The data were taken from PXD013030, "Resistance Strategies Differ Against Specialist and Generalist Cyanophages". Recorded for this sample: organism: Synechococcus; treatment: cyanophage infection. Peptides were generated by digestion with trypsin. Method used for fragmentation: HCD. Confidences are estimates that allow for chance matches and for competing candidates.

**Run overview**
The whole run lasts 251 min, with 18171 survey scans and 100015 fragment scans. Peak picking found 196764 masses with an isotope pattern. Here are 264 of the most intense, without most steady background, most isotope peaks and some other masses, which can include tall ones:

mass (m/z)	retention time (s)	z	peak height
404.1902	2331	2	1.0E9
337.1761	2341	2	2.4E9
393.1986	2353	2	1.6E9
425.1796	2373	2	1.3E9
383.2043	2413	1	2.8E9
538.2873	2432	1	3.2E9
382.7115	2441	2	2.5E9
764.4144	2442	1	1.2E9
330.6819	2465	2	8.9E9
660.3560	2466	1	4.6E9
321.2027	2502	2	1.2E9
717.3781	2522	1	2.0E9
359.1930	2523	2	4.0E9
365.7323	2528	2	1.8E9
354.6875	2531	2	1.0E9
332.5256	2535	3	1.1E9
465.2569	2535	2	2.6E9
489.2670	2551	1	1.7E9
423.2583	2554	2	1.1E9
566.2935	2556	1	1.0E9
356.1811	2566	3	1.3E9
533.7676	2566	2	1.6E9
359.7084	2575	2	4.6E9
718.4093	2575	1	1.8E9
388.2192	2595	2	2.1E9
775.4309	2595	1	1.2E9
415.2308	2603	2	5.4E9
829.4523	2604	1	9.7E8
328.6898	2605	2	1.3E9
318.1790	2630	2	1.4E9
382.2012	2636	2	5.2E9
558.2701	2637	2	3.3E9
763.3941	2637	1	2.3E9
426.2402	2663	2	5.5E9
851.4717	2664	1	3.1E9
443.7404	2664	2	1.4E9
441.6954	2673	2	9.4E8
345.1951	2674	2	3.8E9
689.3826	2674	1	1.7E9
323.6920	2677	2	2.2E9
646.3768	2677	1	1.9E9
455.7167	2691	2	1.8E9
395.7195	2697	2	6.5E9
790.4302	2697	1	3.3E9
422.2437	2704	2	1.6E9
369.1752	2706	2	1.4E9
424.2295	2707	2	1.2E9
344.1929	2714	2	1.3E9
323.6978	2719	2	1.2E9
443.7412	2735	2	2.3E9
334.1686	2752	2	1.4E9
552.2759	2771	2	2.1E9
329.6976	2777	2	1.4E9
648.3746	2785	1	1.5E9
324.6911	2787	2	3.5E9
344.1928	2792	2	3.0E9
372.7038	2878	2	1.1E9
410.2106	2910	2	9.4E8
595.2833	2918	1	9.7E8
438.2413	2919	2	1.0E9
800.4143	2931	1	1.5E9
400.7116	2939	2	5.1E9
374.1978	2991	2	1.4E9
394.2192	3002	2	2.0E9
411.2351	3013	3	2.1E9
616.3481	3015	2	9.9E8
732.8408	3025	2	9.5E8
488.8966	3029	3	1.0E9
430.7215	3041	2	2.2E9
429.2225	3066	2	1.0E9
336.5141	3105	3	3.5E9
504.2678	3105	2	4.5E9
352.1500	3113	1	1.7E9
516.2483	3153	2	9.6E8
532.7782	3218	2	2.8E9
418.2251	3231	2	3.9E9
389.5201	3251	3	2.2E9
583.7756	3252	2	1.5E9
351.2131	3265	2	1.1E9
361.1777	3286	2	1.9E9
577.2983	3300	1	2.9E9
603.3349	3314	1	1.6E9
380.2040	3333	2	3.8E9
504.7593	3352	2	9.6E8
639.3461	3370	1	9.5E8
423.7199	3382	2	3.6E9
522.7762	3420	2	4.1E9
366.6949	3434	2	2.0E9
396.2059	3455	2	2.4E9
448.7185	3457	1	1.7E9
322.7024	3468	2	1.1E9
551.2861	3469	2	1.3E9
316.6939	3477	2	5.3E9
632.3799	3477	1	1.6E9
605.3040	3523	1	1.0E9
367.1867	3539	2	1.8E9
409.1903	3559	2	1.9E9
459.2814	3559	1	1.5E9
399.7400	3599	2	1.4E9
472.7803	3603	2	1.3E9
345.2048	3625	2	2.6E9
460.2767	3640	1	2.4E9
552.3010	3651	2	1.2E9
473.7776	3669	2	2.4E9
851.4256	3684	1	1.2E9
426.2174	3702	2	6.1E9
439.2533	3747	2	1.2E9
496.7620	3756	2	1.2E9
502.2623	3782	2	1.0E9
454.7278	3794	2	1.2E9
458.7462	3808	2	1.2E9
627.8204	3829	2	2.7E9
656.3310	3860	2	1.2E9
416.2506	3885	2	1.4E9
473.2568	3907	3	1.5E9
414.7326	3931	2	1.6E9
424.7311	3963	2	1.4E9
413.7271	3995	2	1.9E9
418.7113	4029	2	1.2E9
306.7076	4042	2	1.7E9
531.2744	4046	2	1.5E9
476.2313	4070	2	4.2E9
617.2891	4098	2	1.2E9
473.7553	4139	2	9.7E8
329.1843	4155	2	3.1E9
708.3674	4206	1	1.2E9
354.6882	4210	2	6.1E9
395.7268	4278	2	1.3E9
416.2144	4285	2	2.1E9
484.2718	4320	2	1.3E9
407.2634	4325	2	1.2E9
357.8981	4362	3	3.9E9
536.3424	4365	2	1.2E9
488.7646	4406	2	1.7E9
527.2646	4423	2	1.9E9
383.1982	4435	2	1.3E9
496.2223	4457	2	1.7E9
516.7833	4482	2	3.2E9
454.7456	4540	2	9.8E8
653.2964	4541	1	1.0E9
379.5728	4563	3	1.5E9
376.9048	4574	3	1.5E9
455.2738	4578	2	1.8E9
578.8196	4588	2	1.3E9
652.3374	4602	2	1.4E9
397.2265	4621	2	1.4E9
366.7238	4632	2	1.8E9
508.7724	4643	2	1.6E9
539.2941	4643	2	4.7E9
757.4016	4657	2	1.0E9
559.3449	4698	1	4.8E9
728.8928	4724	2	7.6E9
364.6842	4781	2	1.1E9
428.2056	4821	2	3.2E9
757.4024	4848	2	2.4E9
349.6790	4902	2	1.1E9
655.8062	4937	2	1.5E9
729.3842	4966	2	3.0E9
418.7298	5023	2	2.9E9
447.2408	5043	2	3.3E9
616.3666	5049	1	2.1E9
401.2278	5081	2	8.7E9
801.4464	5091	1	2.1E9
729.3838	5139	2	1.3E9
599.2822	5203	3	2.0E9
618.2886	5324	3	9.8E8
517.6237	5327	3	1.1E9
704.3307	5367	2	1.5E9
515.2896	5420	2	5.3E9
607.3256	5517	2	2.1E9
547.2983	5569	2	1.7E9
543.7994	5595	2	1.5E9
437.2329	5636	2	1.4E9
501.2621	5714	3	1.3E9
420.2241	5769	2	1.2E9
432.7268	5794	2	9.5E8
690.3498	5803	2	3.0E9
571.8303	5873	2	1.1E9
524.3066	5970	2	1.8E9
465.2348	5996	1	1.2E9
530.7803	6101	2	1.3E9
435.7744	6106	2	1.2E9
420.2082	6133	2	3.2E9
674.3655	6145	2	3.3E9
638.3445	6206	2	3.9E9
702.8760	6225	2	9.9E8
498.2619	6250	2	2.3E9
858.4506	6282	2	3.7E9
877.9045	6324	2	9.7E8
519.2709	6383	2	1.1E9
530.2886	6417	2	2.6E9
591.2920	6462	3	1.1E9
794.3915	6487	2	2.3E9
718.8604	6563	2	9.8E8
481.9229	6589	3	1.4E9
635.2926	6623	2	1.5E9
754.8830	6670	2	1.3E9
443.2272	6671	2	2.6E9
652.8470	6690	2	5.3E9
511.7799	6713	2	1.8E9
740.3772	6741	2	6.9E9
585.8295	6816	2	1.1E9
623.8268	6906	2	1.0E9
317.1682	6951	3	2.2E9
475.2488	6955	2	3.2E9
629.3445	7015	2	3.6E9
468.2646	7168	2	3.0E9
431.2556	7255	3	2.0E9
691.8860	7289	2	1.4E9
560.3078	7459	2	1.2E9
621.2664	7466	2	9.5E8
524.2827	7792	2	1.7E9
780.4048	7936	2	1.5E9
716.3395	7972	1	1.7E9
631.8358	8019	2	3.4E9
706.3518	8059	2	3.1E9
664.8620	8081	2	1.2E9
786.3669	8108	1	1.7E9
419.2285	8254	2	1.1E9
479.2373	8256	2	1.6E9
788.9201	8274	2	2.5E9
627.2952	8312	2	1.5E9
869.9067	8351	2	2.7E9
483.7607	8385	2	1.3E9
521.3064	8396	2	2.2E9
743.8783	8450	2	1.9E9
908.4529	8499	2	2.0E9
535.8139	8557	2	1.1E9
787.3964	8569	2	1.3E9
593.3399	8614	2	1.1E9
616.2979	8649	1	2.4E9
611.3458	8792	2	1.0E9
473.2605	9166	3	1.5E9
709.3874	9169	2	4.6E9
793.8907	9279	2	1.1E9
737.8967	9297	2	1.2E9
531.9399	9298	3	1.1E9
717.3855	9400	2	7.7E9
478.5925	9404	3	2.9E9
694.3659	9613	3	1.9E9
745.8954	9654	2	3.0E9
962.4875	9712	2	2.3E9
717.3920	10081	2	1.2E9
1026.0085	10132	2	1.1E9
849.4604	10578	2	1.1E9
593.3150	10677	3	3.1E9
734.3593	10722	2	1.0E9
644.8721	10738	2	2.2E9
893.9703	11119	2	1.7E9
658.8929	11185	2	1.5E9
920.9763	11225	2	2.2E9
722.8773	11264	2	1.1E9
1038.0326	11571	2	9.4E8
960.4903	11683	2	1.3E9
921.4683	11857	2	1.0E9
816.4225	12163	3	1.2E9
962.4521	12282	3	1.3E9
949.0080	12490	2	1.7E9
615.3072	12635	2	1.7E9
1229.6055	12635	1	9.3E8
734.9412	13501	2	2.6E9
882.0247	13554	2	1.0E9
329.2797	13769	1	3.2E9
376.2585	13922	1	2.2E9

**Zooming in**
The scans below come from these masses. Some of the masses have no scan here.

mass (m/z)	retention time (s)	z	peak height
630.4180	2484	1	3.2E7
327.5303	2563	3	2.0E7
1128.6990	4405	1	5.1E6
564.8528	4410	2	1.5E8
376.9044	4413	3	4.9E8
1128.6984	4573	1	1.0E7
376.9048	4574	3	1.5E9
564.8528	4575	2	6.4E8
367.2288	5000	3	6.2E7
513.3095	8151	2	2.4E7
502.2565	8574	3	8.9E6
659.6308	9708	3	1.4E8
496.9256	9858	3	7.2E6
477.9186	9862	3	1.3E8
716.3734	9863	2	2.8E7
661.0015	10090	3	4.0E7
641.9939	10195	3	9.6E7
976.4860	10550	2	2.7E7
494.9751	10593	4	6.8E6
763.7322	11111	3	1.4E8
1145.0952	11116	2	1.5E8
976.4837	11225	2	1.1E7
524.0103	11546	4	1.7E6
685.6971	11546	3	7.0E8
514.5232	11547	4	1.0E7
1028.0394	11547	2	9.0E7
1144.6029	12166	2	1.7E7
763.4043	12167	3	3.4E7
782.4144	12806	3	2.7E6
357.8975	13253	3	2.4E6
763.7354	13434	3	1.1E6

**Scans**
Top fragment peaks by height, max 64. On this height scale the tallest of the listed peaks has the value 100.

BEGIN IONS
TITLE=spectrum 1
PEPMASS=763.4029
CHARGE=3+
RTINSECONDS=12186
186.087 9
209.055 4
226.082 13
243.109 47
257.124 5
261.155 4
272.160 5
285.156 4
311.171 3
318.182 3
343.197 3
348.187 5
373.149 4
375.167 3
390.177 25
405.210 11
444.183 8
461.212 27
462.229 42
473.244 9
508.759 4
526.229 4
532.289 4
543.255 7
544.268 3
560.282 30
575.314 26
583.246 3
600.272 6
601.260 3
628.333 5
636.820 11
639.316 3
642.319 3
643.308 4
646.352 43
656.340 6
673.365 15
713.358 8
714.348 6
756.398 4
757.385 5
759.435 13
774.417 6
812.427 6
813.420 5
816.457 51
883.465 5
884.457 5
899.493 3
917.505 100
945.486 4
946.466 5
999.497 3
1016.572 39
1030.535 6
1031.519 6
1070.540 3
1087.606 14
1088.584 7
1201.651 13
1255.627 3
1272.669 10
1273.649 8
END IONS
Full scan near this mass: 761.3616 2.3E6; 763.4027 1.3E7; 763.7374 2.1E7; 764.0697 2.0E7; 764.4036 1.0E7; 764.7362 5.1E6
Match: NQFAVLTNGAANAVTGIALGGSNK
Confidence: 99%
Lower-ranked matches: n/a
Ions assigned: 186.087 internal-AN, 226.082 b2-NH3, 243.109 b2, 257.124 internal-AAN, 261.155 y2, 272.160 internal-AVT, 285.156 internal-NAV, 318.182 internal-FAV, 343.197 internal-TGIA, 348.187 y3, 373.149 b3-NH3, 390.177 b3, 405.210 y4, 444.183 b4-NH3, 461.212 b4, 462.229 y5, 532.289 a5, 543.255 b5-NH3, 560.282 b5, 575.314 y6, 646.352 y7, 656.340 b6-NH3, 673.365 b6, 756.398 b7-H2O, 757.385 b7-NH3, 759.435 y8, 774.417 b7, 816.457 y9, 899.493 y10-H2O, 917.505 y10, 945.486 b9, 999.497 b10-NH3, 1016.572 y11, 1087.606 y12, 1201.651 y13

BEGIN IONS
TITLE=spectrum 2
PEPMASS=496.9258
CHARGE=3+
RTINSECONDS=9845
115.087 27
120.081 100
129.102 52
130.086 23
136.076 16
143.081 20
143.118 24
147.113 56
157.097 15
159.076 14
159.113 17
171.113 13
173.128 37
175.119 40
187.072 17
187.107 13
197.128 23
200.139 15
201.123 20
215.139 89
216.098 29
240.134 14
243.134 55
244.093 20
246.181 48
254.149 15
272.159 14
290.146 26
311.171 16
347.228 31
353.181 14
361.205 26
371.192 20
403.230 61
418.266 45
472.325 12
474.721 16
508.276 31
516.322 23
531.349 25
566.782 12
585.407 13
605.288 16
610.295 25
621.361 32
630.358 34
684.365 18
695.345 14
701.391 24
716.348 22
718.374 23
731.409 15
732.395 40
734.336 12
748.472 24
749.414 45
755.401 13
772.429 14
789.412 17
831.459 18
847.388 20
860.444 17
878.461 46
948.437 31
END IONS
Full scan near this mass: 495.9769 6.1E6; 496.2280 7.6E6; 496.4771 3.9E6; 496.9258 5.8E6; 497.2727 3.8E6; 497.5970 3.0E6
Match: VGLSALTMAEH[+57.0215]FR
Confidence: 55%
Lower-ranked matches: VGLSALTMAE[+57.0215]HFR, 15%
Ions assigned, taking the likeliest candidate: 120.081 Imm-F, 129.102 a2, 157.097 b2, 175.119 y1, 254.149 internal-LSA-H2O, 272.159 internal-LSA, 474.721 y7(2+), 566.782 y9(2+), 610.295 y10(2+), 695.345 y12(2+), 716.348 y5, 847.388 y6, 948.437 y7

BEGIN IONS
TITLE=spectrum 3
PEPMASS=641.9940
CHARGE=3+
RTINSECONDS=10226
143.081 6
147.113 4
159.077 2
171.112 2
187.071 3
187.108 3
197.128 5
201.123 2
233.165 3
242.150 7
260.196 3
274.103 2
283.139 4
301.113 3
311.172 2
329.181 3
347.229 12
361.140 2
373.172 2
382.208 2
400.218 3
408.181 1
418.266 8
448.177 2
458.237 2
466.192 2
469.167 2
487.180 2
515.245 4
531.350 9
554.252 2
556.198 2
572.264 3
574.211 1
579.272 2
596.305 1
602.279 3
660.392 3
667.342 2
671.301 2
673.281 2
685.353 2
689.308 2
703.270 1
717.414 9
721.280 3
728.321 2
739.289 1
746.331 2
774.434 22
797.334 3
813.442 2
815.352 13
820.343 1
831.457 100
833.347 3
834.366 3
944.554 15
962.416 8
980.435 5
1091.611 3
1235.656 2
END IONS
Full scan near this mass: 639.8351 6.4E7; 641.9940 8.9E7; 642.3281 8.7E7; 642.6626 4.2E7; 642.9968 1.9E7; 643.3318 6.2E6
Match: AAVSADSSGSFIGGGELASLK
Confidence: 99%
Lower-ranked matches: n/a
Ions assigned: 143.081 b2, 147.113 y1, 159.077 internal-SA, 171.112 internal-AV, 187.071 internal-AD, 187.108 internal-VS, 201.123 y4-NH3(2+), 242.150 b3, 260.196 y2, 274.103 internal-SAD, 301.113 internal-GGGE, 311.172 b4-H2O, 329.181 b4, 347.229 y3, 373.172 internal-VSAD, 382.208 b5-H2O, 400.218 b5, 418.266 y4, 515.245 b6, 531.350 y5, 602.279 b7, 660.392 y6, 671.301 b8-H2O, 689.308 b8, 717.414 y7, 728.321 b9-H2O, 746.331 b9, 774.434 y8, 813.442 y9-H2O, 815.352 b10-H2O, 831.457 y9, 962.416 b11-H2O, 980.435 b11, 1091.611 y11, 1235.656 y13

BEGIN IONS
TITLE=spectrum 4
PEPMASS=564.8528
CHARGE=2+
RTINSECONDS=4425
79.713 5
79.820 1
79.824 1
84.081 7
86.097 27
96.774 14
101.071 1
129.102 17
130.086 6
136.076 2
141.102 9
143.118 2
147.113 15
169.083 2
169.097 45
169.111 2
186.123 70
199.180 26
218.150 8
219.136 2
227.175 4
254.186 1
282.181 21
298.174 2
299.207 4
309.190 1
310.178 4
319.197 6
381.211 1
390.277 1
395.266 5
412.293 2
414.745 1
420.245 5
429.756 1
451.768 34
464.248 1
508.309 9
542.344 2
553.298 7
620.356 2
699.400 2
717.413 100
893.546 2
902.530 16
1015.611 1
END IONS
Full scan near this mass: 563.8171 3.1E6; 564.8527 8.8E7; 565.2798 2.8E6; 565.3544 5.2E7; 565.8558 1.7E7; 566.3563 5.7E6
Match: LLK[+57.0215]PSITTAK
Confidence: 90%
Lower-ranked matches: n/a
Ions assigned: 84.081 Imm-K-NH3, 86.097 Imm-L/I, 129.102 y1-H2O, 130.086 y1-NH3, 147.113 y1, 199.180 a2, 218.150 y2, 227.175 b2, 298.174 internal-PSI, 299.207 internal-LK[+57.0215], 319.197 y3, 395.266 b3-NH3, 412.293 b3, 420.245 y4, 451.768 y8(2+), 508.309 y9(2+), 620.356 y6, 699.400 y7-H2O, 717.413 y7, 893.546 b8-H2O, 902.530 y8, 1015.611 y9

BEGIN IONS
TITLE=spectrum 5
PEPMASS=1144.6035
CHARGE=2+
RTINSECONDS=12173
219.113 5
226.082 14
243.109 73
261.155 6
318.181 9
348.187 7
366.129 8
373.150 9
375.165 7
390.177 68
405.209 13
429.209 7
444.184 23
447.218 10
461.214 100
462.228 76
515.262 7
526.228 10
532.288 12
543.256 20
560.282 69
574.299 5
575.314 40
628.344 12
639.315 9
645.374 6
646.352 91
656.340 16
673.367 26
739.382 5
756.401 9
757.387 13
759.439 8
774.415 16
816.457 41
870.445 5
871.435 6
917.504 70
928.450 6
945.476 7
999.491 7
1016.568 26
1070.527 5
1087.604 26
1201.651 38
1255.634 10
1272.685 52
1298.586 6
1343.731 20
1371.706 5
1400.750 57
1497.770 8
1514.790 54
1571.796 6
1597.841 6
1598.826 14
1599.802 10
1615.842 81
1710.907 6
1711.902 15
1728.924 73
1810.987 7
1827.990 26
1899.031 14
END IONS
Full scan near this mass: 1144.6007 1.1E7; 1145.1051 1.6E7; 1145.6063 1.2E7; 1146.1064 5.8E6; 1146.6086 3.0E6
The same neutral mass as scan 1, at another charge and at about the same time. The peaks in common include scan 1's y6, y7, y8, y9, y10, y11, y12 and y13.
Match: NQFAVLTNGAANAVTGIALGGSNK
Confidence: 99%
Lower-ranked matches: n/a
Ions assigned: 219.113 internal-FA, 226.082 b2-NH3, 243.109 b2, 261.155 y2, 318.181 internal-FAV, 348.187 y3, 373.150 b3-NH3, 390.177 b3, 405.209 y4, 444.184 b4-NH3, 461.214 b4, 462.228 y5, 532.288 a5, 543.256 b5-NH3, 560.282 b5, 575.314 y6, 628.344 y7-H2O, 645.374 a6, 646.352 y7, 656.340 b6-NH3, 673.367 b6, 756.401 b7-H2O, 757.387 b7-NH3, 759.439 y8, 774.415 b7, 816.457 y9, 870.445 b8-H2O, 871.435 b8-NH3, 917.504 y10, 928.450 b9-NH3, 945.476 b9, 999.491 b10-NH3, 1016.568 y11, 1070.527 b11-NH3, 1087.604 y12, 1201.651 y13, 1272.685 y14, 1343.731 y15, 1371.706 b14, 1400.750 y16, 1497.770 y17-NH3, 1514.790 y17, 1597.841 y18-H2O, 1598.826 y18-NH3, 1615.842 y18, 1710.907 y19-H2O, 1711.902 y19-NH3, 1728.924 y19, 1827.990 y20, 1899.031 y21

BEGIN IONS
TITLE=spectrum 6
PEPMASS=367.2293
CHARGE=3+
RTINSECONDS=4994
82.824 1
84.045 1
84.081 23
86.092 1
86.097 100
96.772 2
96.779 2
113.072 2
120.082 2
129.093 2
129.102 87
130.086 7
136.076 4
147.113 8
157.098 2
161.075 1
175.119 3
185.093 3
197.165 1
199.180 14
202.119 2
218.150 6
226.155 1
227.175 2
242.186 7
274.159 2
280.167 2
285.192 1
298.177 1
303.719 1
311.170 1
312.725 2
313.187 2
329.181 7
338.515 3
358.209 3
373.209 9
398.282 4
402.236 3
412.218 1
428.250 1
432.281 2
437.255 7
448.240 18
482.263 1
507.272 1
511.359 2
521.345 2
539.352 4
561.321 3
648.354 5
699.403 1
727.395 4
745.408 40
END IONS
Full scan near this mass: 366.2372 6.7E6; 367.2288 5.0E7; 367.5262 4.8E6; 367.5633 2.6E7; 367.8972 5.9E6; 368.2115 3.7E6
Against scan 4, this peptide measures about 29.02 Da lighter. Shared peaks include that scan's b2, y1 and y2. Moved by the same mass, divided by the ion's charge: scan 4's y8(2+) to 437.255.
Match: LLKPSITT[+27.9949]AK
Confidence: 70%
Lower-ranked matches: LLKPSIT[+27.9949]TAK, 20%
Ions assigned, taking the likeliest candidate: 84.081 Imm-K-NH3, 86.097 Imm-L/I, 129.102 y1-H2O, 130.086 y1-NH3, 147.113 y1, 157.098 internal-PS-CO, 185.093 internal-PS, 199.180 a2, 218.150 y2, 226.155 internal-KP, 227.175 b2, 242.186 internal-LK, 280.167 internal-PSI-H2O, 298.177 internal-PSI, 313.187 internal-KPS, 329.181 y3-H2O, 373.209 y7(2+), 428.250 y8-H2O(2+), 437.255 y8(2+), 448.240 y4, 511.359 a5, 521.345 b5-H2O, 539.352 b5, 561.321 y5, 648.354 y6, 727.395 y7-H2O, 745.408 y7

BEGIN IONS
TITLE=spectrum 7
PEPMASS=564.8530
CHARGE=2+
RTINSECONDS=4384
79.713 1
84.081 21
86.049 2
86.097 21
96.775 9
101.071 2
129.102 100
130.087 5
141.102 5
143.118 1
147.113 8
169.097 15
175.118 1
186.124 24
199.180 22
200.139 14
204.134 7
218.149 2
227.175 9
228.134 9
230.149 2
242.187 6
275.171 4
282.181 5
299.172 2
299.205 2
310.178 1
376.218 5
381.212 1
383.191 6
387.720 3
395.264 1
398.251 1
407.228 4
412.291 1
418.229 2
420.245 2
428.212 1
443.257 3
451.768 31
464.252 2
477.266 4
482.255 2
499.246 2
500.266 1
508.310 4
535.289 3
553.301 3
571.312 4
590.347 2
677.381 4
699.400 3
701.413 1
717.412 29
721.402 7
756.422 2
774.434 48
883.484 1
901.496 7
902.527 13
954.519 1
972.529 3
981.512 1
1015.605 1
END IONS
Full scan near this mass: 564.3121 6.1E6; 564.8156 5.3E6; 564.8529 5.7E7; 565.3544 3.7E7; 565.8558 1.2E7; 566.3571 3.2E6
The same neutral mass and time as scan 4, whose b3, y2, y4, y7, y8, y8(2+), y9 and y9(2+) are here too. So it is probably the same peptide, though this scan can't settle it alone.
Match: unknown

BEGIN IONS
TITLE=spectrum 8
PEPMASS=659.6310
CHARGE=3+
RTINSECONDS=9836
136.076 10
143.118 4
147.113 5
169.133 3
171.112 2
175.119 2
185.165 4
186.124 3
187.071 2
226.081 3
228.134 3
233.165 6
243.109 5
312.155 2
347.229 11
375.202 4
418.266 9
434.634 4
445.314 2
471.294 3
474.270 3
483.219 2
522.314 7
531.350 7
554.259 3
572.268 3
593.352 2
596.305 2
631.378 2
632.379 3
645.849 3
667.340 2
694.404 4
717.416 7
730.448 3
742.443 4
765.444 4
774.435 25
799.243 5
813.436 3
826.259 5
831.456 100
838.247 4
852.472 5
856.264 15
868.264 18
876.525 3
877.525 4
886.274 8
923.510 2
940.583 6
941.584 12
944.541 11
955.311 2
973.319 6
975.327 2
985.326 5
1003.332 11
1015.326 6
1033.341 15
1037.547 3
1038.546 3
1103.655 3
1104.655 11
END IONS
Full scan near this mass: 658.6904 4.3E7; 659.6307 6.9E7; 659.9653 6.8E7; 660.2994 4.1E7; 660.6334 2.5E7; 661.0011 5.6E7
Against scan 3, this peptide measures about 52.91 Da heavier. Recurring here: that scan's y1, y3, y4, y5, y7, y8 and y9. Moved by the same mass: scan 3's b9 to 799.243, b11 to 1033.341.
Match: AAVSADSSGSFIGGGELASLK and an iron(III) ion in place of three protons (+52.911 Da), position not fixed by the fragments
Confidence: 90%
Lower-ranked matches: n/a
Ions assigned: 143.118 internal-AV-CO, 147.113 y1, 171.112 internal-AV, 187.071 internal-GE, 228.134 internal-IGG, 347.229 y3, 375.202 internal-FIGG, 418.266 y4, 531.350 y5, 717.416 y7, 774.435 y8, 799.243 b9, 831.456 y9, 868.264 b10-H2O, 886.274 b10, 944.541 y10, 1015.326 b11-H2O, 1033.341 b11

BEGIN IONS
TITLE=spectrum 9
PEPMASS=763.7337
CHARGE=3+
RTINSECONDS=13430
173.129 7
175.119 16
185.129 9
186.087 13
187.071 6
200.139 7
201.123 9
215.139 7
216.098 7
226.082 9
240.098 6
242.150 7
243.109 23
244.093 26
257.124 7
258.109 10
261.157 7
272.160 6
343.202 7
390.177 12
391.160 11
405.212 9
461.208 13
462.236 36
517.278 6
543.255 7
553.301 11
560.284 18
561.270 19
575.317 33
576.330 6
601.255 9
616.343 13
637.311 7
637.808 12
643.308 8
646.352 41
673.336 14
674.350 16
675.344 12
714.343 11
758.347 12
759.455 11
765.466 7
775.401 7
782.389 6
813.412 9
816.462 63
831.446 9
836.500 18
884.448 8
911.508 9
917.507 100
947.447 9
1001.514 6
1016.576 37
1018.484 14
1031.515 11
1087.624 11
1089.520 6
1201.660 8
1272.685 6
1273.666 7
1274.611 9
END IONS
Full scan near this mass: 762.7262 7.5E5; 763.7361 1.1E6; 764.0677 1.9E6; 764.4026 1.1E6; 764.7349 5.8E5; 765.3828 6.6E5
Against scan 5, the neutral mass is about 0.99 Da heavier. Recurring here: scan 5's y6, y7, y9, y10, y11, y12, y13 and y14.
Match: NQFAVLTN[+0.9840]GAANAVTGIALGGSNK
Confidence: 55%
Lower-ranked matches: N[+0.9840]QFAVLTNGAANAVTGIALGGSNK, 10%
Ions assigned, taking the likeliest candidate: 173.129 internal-VT-CO, 185.129 internal-IA, 186.087 internal-AN, 201.123 internal-VT, 215.139 internal-LT, 226.082 b2-NH3, 242.150 internal-GIA, 243.109 b2, 244.093 internal-N[+0.9840]GA, 257.124 internal-AAN, 261.157 y2, 272.160 internal-AVT, 390.177 b3, 405.212 y4, 461.208 b4, 462.236 y5, 543.255 b5-NH3, 560.284 b5, 575.317 y6, 646.352 y7, 816.462 y9, 917.507 y10, 1016.576 y11, 1087.624 y12, 1201.660 y13, 1272.685 y14

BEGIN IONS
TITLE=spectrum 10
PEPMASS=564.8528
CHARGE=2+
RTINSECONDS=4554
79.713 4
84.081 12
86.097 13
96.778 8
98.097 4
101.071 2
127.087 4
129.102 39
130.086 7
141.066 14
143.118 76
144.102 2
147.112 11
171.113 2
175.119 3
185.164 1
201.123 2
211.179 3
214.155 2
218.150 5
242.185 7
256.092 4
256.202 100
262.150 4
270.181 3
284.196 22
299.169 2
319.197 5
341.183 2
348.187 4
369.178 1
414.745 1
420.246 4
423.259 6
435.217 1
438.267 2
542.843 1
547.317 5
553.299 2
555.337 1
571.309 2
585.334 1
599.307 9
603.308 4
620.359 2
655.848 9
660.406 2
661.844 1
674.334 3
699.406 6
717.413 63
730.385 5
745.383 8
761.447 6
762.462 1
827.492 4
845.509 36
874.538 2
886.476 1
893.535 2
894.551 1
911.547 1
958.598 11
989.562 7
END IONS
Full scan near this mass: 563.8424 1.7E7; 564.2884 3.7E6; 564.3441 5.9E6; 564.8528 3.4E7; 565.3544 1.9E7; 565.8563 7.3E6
Same precursor as scan 4, but 2 min later. A modification may sit on another residue here, which would move the fragments between the two sites. Shared peaks include that scan's y1, y2, y3, y4, y6 and y7.
Match: [+57.0215]-LLKPSITTAK
Confidence: 85%
Lower-ranked matches: n/a
Ions assigned: 84.081 Imm-K-NH3, 86.097 Imm-L/I, 129.102 y1-H2O, 130.086 y1-NH3, 143.118 a1, 147.112 y1, 171.113 b1, 201.123 y2-NH3, 218.150 y2, 242.185 internal-LK, 256.202 a2, 284.196 b2, 319.197 y3, 414.745 y8-NH3(2+), 420.246 y4, 423.259 y8(2+), 571.309 internal-PSITTA, 620.359 y6, 699.406 y7-H2O, 717.413 y7, 827.492 y8-H2O, 845.509 y8, 911.547 b8, 958.598 y9

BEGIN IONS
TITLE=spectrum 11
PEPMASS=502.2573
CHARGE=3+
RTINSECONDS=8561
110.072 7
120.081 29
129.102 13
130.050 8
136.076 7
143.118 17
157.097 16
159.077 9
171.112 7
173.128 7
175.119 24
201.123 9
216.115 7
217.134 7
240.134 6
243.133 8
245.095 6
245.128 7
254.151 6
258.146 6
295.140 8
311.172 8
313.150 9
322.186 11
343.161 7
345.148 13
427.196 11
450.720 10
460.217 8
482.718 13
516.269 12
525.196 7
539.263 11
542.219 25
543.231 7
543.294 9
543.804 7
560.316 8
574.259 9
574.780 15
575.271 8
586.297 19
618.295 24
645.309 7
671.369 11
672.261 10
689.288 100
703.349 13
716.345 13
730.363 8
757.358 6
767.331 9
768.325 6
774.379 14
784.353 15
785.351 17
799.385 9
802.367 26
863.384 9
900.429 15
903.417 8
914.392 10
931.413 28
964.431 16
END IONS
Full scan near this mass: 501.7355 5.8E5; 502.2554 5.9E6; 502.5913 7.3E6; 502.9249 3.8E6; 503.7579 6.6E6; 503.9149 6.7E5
Match: VGLSALTM[+15.9949]AEH[+57.0215]FR
Confidence: 90%
Lower-ranked matches: n/a
Ions assigned: 110.072 Imm-H, 120.081 Imm-F, 129.102 a2, 157.097 b2, 175.119 y1, 240.134 internal-GLS-H2O, 258.146 internal-GLS, 322.186 y2, 450.720 y7-CH4SO(2+), 482.718 y7(2+), 516.269 y3, 539.263 y8(2+), 574.780 y9(2+), 586.297 y10-CH4SO(2+), 618.295 y10(2+), 645.309 y4, 703.349 y12(2+), 716.345 y5, 799.385 y6-CH4SO, 863.384 y6, 900.429 y7-CH4SO, 964.431 y7

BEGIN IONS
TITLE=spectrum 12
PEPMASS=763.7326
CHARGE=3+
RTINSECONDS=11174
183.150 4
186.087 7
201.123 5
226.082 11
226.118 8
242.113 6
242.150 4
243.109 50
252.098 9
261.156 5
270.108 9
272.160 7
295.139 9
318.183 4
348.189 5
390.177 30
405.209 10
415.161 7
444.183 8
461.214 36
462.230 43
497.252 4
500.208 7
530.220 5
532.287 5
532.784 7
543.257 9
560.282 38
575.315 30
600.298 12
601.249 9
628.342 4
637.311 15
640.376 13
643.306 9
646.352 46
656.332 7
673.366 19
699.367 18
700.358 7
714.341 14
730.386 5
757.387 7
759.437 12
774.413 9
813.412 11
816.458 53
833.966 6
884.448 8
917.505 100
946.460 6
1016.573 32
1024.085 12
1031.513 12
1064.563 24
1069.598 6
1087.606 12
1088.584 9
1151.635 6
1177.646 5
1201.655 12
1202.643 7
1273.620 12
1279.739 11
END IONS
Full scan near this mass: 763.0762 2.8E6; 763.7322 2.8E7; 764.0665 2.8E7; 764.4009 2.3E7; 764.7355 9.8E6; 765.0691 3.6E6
Compared with scan 5, this peptide measures about 0.98 Da heavier. Recurring here: that scan's y6, y7, y8, y9, y10, y11, y12 and y13. Moved by the same mass: scan 5's b9 to 946.460.
Match: NQFAVLTN[+0.9840]GAANAVTGIALGGSNK
Confidence: 95%
Lower-ranked matches: n/a
Ions assigned: 186.087 internal-AN, 201.123 internal-VT, 226.082 b2-NH3, 242.150 internal-GIA, 243.109 b2, 261.156 y2, 272.160 internal-AVT, 318.183 internal-FAV, 348.189 y3, 390.177 b3, 405.209 y4, 444.183 b4-NH3, 461.214 b4, 462.230 y5, 532.287 a5, 543.257 b5-NH3, 560.282 b5, 575.315 y6, 628.342 y7-H2O, 646.352 y7, 673.366 b6, 757.387 b7-NH3, 759.437 y8, 774.413 b7, 816.458 y9, 917.505 y10, 946.460 b9, 1016.573 y11, 1069.598 y12-H2O, 1087.606 y12, 1201.655 y13, 1273.620 b13

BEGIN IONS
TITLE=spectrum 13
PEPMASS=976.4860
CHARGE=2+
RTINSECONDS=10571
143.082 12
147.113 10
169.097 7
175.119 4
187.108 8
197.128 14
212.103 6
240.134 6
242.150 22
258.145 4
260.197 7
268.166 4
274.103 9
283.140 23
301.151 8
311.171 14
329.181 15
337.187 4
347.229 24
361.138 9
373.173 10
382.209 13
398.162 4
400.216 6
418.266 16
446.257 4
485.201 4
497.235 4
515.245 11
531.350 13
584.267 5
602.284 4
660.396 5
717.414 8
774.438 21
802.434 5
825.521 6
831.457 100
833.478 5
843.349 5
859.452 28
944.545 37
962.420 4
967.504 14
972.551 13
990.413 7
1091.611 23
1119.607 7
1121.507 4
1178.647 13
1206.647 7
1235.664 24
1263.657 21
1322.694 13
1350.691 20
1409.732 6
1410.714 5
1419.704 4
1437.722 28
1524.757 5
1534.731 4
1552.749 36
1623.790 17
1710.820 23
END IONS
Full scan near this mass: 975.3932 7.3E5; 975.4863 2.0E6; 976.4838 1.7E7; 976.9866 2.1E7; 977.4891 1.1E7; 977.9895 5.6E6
Relative to scan 3, the neutral mass is about 28.00 Da heavier. Shared peaks include that scan's y4, y5, y6, y7, y8, y9, y11 and y13.
Match: AAVSADSS[+27.9949]GSFIGGGELASLK
Confidence: 55%
Lower-ranked matches: AAVSADSSGS[+27.9949]FIGGGELASLK, 30%
Ions assigned, taking the likeliest candidate: 143.082 b2, 147.113 y1, 169.097 internal-VS-H2O, 187.108 internal-VS, 240.134 internal-AVS-H2O, 242.150 b3, 258.145 internal-AVS, 260.197 y2, 274.103 internal-SAD, 311.171 b4-H2O, 329.181 b4, 347.229 y3, 361.138 internal-SADS, 373.173 internal-VSAD, 382.209 b5-H2O, 400.216 b5, 418.266 y4, 497.235 b6-H2O, 515.245 b6, 531.350 y5, 584.267 b7-H2O, 602.284 b7, 660.396 y6, 717.414 y7, 774.438 y8, 831.457 y9, 843.349 b10-H2O, 944.545 y10, 990.413 b11-H2O, 1091.611 y11, 1121.507 b12, 1178.647 y12, 1235.664 y13, 1350.691 y14, 1419.704 y15-H2O, 1437.722 y15, 1552.749 y16, 1623.790 y17, 1710.820 y18

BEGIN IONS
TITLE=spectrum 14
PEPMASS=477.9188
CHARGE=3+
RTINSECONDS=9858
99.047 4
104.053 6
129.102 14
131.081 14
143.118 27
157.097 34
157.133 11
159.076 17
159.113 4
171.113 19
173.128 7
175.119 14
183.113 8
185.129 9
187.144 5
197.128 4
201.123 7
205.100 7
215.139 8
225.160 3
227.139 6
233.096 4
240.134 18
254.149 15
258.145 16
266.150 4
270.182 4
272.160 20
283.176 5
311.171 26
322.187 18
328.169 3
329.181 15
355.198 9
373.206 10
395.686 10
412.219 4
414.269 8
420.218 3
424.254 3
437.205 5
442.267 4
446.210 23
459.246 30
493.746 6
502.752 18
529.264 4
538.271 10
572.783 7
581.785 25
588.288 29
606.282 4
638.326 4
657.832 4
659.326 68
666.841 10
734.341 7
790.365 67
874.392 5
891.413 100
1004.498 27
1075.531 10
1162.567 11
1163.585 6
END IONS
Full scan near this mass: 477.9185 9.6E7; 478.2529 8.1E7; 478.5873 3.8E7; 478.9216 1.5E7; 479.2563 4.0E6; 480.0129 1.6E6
Against scan 11, the neutral mass is about 73.02 Da lighter. Shared peaks include that scan's b2, y1 and y2. Moved by the same mass, divided by the ion's charge: scan 11's y6 to 790.365, y7 to 891.413, y7(2+) to 446.210, y8(2+) to 502.752, y9(2+) to 538.271.
Match: VGLSALTMAEHFR
Confidence: 99%
Lower-ranked matches: n/a
Ions assigned: 104.053 Imm-M, 129.102 a2, 131.081 internal-SA-CO, 143.118 internal-GL-CO, 157.097 b2, 157.133 internal-AL-CO, 159.076 internal-SA, 171.113 internal-GL, 173.128 internal-LS-CO, 175.119 y1, 183.113 internal-LS-H2O, 185.129 internal-AL, 187.144 internal-LT-CO, 197.128 internal-LT-H2O, 201.123 internal-LS, 205.100 internal-TM-CO, 215.139 internal-LT, 233.096 internal-TM, 240.134 internal-GLS-H2O, 254.149 internal-LSA-H2O, 258.145 internal-GLS, 270.182 b3, 272.160 internal-LSA, 322.187 y2, 329.181 internal-GLSA, 373.206 internal-SALT, 395.686 y6(2+), 437.205 y7-H2O(2+), 446.210 y7(2+), 459.246 y3, 493.746 y8-H2O(2+), 502.752 y8(2+), 529.264 y9-H2O(2+), 538.271 y9(2+), 572.783 y10-H2O(2+), 581.785 y10(2+), 588.288 y4, 638.326 y11(2+), 657.832 y12-H2O(2+), 659.326 y5, 666.841 y12(2+), 790.365 y6, 874.392 y7-NH3, 891.413 y7, 1004.498 y8, 1075.531 y9, 1162.567 y10

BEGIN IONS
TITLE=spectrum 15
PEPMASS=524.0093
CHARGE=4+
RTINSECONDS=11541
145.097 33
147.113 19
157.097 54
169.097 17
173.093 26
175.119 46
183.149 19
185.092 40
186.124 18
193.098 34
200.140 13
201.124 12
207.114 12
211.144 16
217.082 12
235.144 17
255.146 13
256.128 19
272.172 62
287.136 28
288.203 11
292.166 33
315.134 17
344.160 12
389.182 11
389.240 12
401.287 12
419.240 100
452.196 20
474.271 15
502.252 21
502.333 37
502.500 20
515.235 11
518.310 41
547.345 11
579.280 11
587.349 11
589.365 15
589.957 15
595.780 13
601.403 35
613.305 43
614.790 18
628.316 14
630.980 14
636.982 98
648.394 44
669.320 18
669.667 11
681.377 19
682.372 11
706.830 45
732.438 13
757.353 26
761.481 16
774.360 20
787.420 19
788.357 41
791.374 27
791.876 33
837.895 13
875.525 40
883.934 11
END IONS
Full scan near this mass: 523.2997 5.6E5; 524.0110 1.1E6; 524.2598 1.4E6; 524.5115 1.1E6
Match: SPAAGKPFFLVGSDYVFPR plus a calcium ion in place of two protons (+37.947 Da), site not determined
Confidence: 90%
Lower-ranked matches: n/a
Ions assigned: 157.097 a2, 169.097 internal-PA, 175.119 y1, 185.092 b2, 186.124 internal-GK, 255.146 y2-NH3, 256.128 b3, 272.172 y2, 419.240 y3, 502.252 y18(4+), 502.500 y18(4+) M+1, 518.310 y4, 595.780 y10(2+), 613.305 y16(3+), 636.982 y17(3+), 669.320 y11(2+), 681.377 y5, 706.830 b14(2+), 788.357 b15(2+), 791.374 y13(2+), 791.876 y13(2+) M+1, 837.895 b16(2+), 883.934 y15(2+)

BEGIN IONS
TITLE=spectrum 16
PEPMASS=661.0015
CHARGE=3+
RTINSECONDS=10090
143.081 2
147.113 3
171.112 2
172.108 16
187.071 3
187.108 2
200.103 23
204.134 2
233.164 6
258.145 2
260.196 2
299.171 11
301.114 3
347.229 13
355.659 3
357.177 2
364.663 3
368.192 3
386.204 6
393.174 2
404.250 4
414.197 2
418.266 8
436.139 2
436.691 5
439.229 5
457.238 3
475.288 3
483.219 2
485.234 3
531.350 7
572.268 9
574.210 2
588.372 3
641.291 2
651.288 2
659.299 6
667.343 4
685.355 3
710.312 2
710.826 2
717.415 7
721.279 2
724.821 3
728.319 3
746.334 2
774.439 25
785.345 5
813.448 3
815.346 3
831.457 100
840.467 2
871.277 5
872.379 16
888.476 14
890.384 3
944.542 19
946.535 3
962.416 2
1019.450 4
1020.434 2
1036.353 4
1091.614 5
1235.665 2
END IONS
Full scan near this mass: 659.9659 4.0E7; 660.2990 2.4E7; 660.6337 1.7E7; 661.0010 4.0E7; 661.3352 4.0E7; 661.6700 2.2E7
Against scan 3, this peptide measures about 57.02 Da heavier. The peaks in common include scan 3's y3, y4, y5, y7, y8, y9, y11 and y13. Moved by the same mass: that scan's b2 to 200.103, b3 to 299.171, b4 to 386.204, b5 to 457.238, b6 to 572.268.
Match: [+57.0215]-AAVSADSSGSFIGGGELASLK
Confidence: 70%
Lower-ranked matches: n/a
Ions assigned: 147.113 y1, 171.112 internal-AV, 172.108 a2, 187.071 internal-AD, 187.108 internal-VS, 200.103 b2, 258.145 internal-AVS, 260.196 y2, 299.171 b3, 301.114 internal-GGGE, 347.229 y3, 357.177 internal-GGEL, 368.192 b4-H2O, 386.204 b4, 418.266 y4, 439.229 b5-H2O, 457.238 b5, 531.350 y5, 572.268 b6, 641.291 b7-H2O, 659.299 b7, 717.415 y7, 728.319 b8-H2O, 746.334 b8, 774.439 y8, 785.345 b9-H2O, 813.448 y9-H2O, 831.457 y9, 872.379 b10-H2O, 890.384 b10, 944.542 y10, 1019.450 b11-H2O, 1091.614 y11, 1235.665 y13

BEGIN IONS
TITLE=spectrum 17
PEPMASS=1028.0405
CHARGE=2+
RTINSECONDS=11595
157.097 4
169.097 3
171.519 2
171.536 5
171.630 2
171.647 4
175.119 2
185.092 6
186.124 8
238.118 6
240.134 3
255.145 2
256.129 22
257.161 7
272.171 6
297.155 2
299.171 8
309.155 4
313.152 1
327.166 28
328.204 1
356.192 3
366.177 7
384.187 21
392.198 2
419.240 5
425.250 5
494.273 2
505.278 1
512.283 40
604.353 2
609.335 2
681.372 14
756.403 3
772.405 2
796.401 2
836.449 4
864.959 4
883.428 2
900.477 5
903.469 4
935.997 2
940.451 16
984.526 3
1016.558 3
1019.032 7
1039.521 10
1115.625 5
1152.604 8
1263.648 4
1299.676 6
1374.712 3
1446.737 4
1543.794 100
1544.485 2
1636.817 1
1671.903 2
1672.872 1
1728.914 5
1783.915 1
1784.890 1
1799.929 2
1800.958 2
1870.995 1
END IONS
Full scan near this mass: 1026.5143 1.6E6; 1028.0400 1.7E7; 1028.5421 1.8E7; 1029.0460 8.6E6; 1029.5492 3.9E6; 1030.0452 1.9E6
Against scan 15, this peptide measures about 37.94 Da lighter. Shared peaks include that scan's b2, b3, y1, y2, y3 and y5. Moved by the same mass, divided by the ion's charge: scan 15's y13(2+) to 772.405, y15(2+) to 864.959.
Match: SPAAGKPFFLVGSDYVFPR
Confidence: 99%
Lower-ranked matches: n/a
Ions assigned: 157.097 a2, 169.097 internal-PA, 175.119 y1, 185.092 b2, 186.124 internal-GK, 238.118 b3-H2O, 240.134 internal-PAA, 255.145 y2-NH3, 256.129 b3, 257.161 internal-AGK, 272.171 y2, 297.155 internal-PAAG, 299.171 a4, 309.155 b4-H2O, 327.166 b4, 356.192 a5, 366.177 b5-H2O, 384.187 b5, 392.198 internal-PFF, 419.240 y3, 425.250 internal-PAAGK, 494.273 b6-H2O, 505.278 internal-PFFL, 512.283 b6, 604.353 internal-PFFLV, 609.335 b7, 681.372 y5, 756.403 b8, 772.405 y13(2+), 796.401 y6, 836.449 y14(2+), 864.959 y15(2+), 883.428 y7, 900.477 y16(2+), 903.469 b9, 935.997 y17(2+), 940.451 y8, 984.526 y18(2+), 1016.558 b10, 1019.032 p-H2O(2+), 1039.521 y9, 1115.625 b11, 1152.604 y10, 1299.676 y11, 1374.712 b14, 1446.737 y12, 1543.794 y13, 1671.903 y14, 1728.914 y15, 1783.915 b17, 1870.995 y17

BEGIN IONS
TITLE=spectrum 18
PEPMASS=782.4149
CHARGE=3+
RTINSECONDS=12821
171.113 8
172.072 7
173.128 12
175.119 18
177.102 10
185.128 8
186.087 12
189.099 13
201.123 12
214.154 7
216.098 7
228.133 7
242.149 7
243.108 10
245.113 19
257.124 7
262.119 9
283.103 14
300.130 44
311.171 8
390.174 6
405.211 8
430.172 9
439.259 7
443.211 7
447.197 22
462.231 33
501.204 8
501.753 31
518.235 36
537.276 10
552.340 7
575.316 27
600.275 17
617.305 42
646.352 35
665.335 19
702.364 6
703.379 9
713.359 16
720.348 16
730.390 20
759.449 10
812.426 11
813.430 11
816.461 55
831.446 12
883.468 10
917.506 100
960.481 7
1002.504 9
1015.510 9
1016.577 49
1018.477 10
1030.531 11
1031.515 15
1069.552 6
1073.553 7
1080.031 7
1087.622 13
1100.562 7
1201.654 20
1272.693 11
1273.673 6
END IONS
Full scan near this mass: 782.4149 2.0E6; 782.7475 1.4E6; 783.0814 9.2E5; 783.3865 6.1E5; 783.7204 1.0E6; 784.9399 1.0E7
Against scan 5, the neutral mass is about 57.03 Da heavier. Recurring here: scan 5's y6, y7, y9, y10, y11, y12, y13 and y14. Shifted by that mass: that scan's b3 to 447.197, b4 to 518.235, b5 to 617.305, b6 to 730.390, b7 to 831.446.
Match: [+57.0215]-NQFAVLTNGAANAVTGIALGGSNK
Confidence: 75%
Lower-ranked matches: n/a
Ions assigned: 171.113 internal-AV, 172.072 b1, 173.128 internal-VT-CO, 185.128 internal-IA, 186.087 internal-AN, 201.123 internal-VT, 216.098 internal-TN, 228.133 internal-LGG, 242.149 internal-GIA, 243.108 internal-NGA, 257.124 internal-AAN, 283.103 b2-NH3, 300.130 b2, 405.211 y4, 430.172 b3-NH3, 447.197 b3, 462.231 y5, 501.204 b4-NH3, 518.235 b4, 575.316 y6, 600.275 b5-NH3, 617.305 b5, 646.352 y7, 713.359 b6-NH3, 730.390 b6, 813.430 b7-H2O, 816.461 y9, 831.446 b7, 917.506 y10, 1002.504 b9, 1016.577 y11, 1073.553 b10, 1087.622 y12, 1201.654 y13, 1272.693 y14

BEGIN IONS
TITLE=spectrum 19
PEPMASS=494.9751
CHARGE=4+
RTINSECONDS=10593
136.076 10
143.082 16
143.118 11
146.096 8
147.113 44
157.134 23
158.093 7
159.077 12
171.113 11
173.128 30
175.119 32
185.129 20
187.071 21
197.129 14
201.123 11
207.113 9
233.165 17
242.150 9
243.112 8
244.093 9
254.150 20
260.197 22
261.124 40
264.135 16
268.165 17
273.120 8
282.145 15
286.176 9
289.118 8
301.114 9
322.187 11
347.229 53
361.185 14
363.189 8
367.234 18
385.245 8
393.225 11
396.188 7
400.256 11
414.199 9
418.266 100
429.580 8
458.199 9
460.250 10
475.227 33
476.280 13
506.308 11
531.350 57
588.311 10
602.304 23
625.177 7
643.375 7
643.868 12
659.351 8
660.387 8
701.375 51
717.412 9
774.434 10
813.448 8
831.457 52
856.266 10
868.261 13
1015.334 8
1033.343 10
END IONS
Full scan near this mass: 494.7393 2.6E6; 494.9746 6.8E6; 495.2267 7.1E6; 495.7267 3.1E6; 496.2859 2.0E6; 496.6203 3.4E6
The same neutral mass as scan 8, at another charge, but 13 min later. Recurring here: that scan's b11, y1, y3, y4, y5, y7, y8 and y9.
Match: AAVSADSSGSFIGGGELASLK plus an iron(III) ion in place of three protons (+52.911 Da), site not determined
Confidence: 90%
Lower-ranked matches: n/a
Ions assigned: 143.082 b2, 143.118 internal-AV-CO, 147.113 y1, 157.134 internal-LA-CO, 159.077 internal-SA, 171.113 internal-AV, 185.129 internal-LA, 187.071 internal-GE, 201.123 y4-NH3(2+), 242.150 b3, 244.093 internal-GGE, 260.197 y2, 301.114 internal-GGGE, 322.187 y6-NH3(2+), 347.229 y3, 385.245 internal-LASL, 400.256 y4-H2O, 418.266 y4, 531.350 y5, 660.387 y6, 717.412 y7, 774.434 y8, 813.448 y9-H2O, 831.457 y9, 868.261 b10-H2O, 1015.334 b11-H2O, 1033.343 b11

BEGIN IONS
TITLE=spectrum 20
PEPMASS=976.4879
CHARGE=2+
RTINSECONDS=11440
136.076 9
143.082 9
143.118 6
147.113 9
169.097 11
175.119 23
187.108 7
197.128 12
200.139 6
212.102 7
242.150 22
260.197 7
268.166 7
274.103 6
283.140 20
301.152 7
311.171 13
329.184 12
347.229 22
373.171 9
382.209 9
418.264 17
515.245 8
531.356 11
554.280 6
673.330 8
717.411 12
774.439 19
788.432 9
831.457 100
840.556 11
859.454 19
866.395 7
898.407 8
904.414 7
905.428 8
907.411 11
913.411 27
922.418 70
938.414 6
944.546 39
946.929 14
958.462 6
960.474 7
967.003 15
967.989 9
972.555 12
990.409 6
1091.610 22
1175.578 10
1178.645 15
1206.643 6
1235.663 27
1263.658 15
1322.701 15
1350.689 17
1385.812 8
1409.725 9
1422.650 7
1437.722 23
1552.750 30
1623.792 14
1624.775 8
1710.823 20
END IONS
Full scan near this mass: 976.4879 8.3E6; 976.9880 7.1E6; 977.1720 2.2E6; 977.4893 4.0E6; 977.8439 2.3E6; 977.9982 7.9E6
Match: AAVSADSS[+27.9949]GSFIGGGELASLK
Confidence: 40%
Lower-ranked matches: AAVSADS[+27.9949]SGSFIGGGELASLK, 25%; AAVSADSSGS[+27.9949]FIGGGELASLK, 25%
Ions assigned, taking the likeliest candidate: 143.082 b2, 147.113 y1, 169.097 internal-VS-H2O, 187.108 internal-VS, 242.150 b3, 260.197 y2, 274.103 internal-SAD, 311.171 b4-H2O, 329.184 b4, 347.229 y3, 373.171 internal-VSAD, 382.209 b5-H2O, 418.264 y4, 515.245 b6, 531.356 y5, 717.411 y7, 774.439 y8, 831.457 y9, 944.546 y10, 990.409 b11-H2O, 1091.610 y11, 1178.645 y12, 1235.663 y13, 1350.689 y14, 1437.722 y15, 1552.750 y16, 1623.792 y17, 1710.823 y18

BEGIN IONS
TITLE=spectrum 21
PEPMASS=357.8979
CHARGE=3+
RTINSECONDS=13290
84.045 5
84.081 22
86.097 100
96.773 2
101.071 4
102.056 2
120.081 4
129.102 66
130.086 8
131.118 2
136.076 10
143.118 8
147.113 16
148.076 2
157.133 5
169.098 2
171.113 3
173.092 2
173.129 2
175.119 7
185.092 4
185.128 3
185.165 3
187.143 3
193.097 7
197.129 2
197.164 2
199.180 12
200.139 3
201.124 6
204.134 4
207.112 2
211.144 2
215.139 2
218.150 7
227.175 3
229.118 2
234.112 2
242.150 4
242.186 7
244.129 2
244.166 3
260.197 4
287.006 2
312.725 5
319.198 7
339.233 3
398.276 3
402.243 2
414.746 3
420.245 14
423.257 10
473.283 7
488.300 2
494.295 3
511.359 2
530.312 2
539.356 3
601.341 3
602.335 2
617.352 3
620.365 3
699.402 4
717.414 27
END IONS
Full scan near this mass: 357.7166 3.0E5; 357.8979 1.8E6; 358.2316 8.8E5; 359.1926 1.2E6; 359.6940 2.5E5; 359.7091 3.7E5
Relative to scan 4, the neutral mass is about 57.02 Da lighter. Recurring here: that scan's b2, y1, y2, y3, y4, y6 and y7. Moved by the same mass, divided by the ion's charge: that scan's y8(2+) to 423.257.
Match: LLKPSITTAK
Confidence: 99%
Lower-ranked matches: n/a
Ions assigned: 84.081 Imm-K-NH3, 86.097 Imm-L/I, 129.102 y1-H2O, 130.086 y1-NH3, 147.113 y1, 173.092 internal-TA, 185.092 internal-PS, 187.143 internal-IT-CO, 197.129 internal-IT-H2O, 199.180 a2, 200.139 y2-H2O, 201.124 y2-NH3, 215.139 internal-IT, 218.150 y2, 227.175 b2, 242.186 internal-LK, 319.198 y3, 414.746 y8-NH3(2+), 420.245 y4, 423.257 y8(2+), 511.359 a5, 539.356 b5, 620.365 y6, 699.402 y7-H2O, 717.414 y7

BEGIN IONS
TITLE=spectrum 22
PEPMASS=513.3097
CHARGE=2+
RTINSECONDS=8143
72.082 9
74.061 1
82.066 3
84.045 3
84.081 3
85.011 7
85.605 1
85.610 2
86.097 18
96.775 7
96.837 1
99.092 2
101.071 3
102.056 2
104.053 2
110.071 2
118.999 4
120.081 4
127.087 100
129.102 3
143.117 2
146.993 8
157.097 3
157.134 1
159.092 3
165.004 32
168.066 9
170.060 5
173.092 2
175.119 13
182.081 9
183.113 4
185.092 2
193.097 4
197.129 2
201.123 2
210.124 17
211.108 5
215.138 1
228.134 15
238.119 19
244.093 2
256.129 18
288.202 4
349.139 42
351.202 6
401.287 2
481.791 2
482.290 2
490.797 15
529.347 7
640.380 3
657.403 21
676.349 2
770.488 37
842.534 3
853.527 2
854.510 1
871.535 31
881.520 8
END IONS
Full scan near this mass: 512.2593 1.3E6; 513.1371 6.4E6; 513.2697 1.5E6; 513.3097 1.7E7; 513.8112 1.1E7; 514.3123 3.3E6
Match: [+57.0215]-PTIQQLIR
Confidence: 80%
Lower-ranked matches: n/a
Ions assigned: 74.061 Imm-T, 84.045 Imm-Q-NH3, 86.097 Imm-L/I, 101.071 Imm-Q, 127.087 a1, 175.119 y1, 197.129 internal-TI-H2O, 215.138 internal-TI, 228.134 a2, 238.119 b2-H2O, 256.129 b2, 288.202 y2, 351.202 b3-H2O, 401.287 y3, 529.347 y4, 640.380 y5-NH3, 657.403 y5, 770.488 y6, 853.527 y7-H2O, 854.510 y7-NH3, 871.535 y7

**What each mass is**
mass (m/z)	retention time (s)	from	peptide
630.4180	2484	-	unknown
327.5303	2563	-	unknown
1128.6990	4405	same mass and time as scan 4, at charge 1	LLK[+57.0215]PSITTAK
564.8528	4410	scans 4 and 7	LLK[+57.0215]PSITTAK
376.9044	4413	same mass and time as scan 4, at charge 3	LLK[+57.0215]PSITTAK
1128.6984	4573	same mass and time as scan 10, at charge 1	[+57.0215]-LLKPSITTAK
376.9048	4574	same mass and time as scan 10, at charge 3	[+57.0215]-LLKPSITTAK
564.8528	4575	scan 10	[+57.0215]-LLKPSITTAK
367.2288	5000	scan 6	LLKPSITT[+27.9949]AK (site uncertain)
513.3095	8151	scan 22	[+57.0215]-PTIQQLIR (uncertain)
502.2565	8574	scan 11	VGLSALTM[+15.9949]AEH[+57.0215]FR
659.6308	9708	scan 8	AAVSADSSGSFIGGGELASLK plus an iron(III) ion in place of three protons (+52.911 Da), site not determined
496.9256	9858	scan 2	VGLSALTMAEH[+57.0215]FR (uncertain)
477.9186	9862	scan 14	VGLSALTMAEHFR
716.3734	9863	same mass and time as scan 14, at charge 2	VGLSALTMAEHFR
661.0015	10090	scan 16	[+57.0215]-AAVSADSSGSFIGGGELASLK (uncertain)
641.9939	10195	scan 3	AAVSADSSGSFIGGGELASLK
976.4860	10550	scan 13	AAVSADSS[+27.9949]GSFIGGGELASLK (site uncertain)
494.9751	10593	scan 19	AAVSADSSGSFIGGGELASLK + an iron(III) ion in place of three protons (+52.911 Da) (site open)
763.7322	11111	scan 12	NQFAVLTN[+0.9840]GAANAVTGIALGGSNK
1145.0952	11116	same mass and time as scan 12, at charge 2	NQFAVLTN[+0.9840]GAANAVTGIALGGSNK
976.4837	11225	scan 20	AAVSADSS[+27.9949]GSFIGGGELASLK (site uncertain)
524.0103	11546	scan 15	SPAAGKPFFLVGSDYVFPR with a calcium ion in place of two protons (+37.947 Da) (unlocalised)
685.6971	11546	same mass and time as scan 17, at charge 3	SPAAGKPFFLVGSDYVFPR
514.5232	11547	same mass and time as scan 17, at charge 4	SPAAGKPFFLVGSDYVFPR
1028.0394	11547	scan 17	SPAAGKPFFLVGSDYVFPR
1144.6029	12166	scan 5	NQFAVLTNGAANAVTGIALGGSNK
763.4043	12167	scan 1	NQFAVLTNGAANAVTGIALGGSNK
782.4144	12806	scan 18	[+57.0215]-NQFAVLTNGAANAVTGIALGGSNK (uncertain)
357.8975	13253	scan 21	LLKPSITTAK
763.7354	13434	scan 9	NQFAVLTN[+0.9840]GAANAVTGIALGGSNK (uncertain)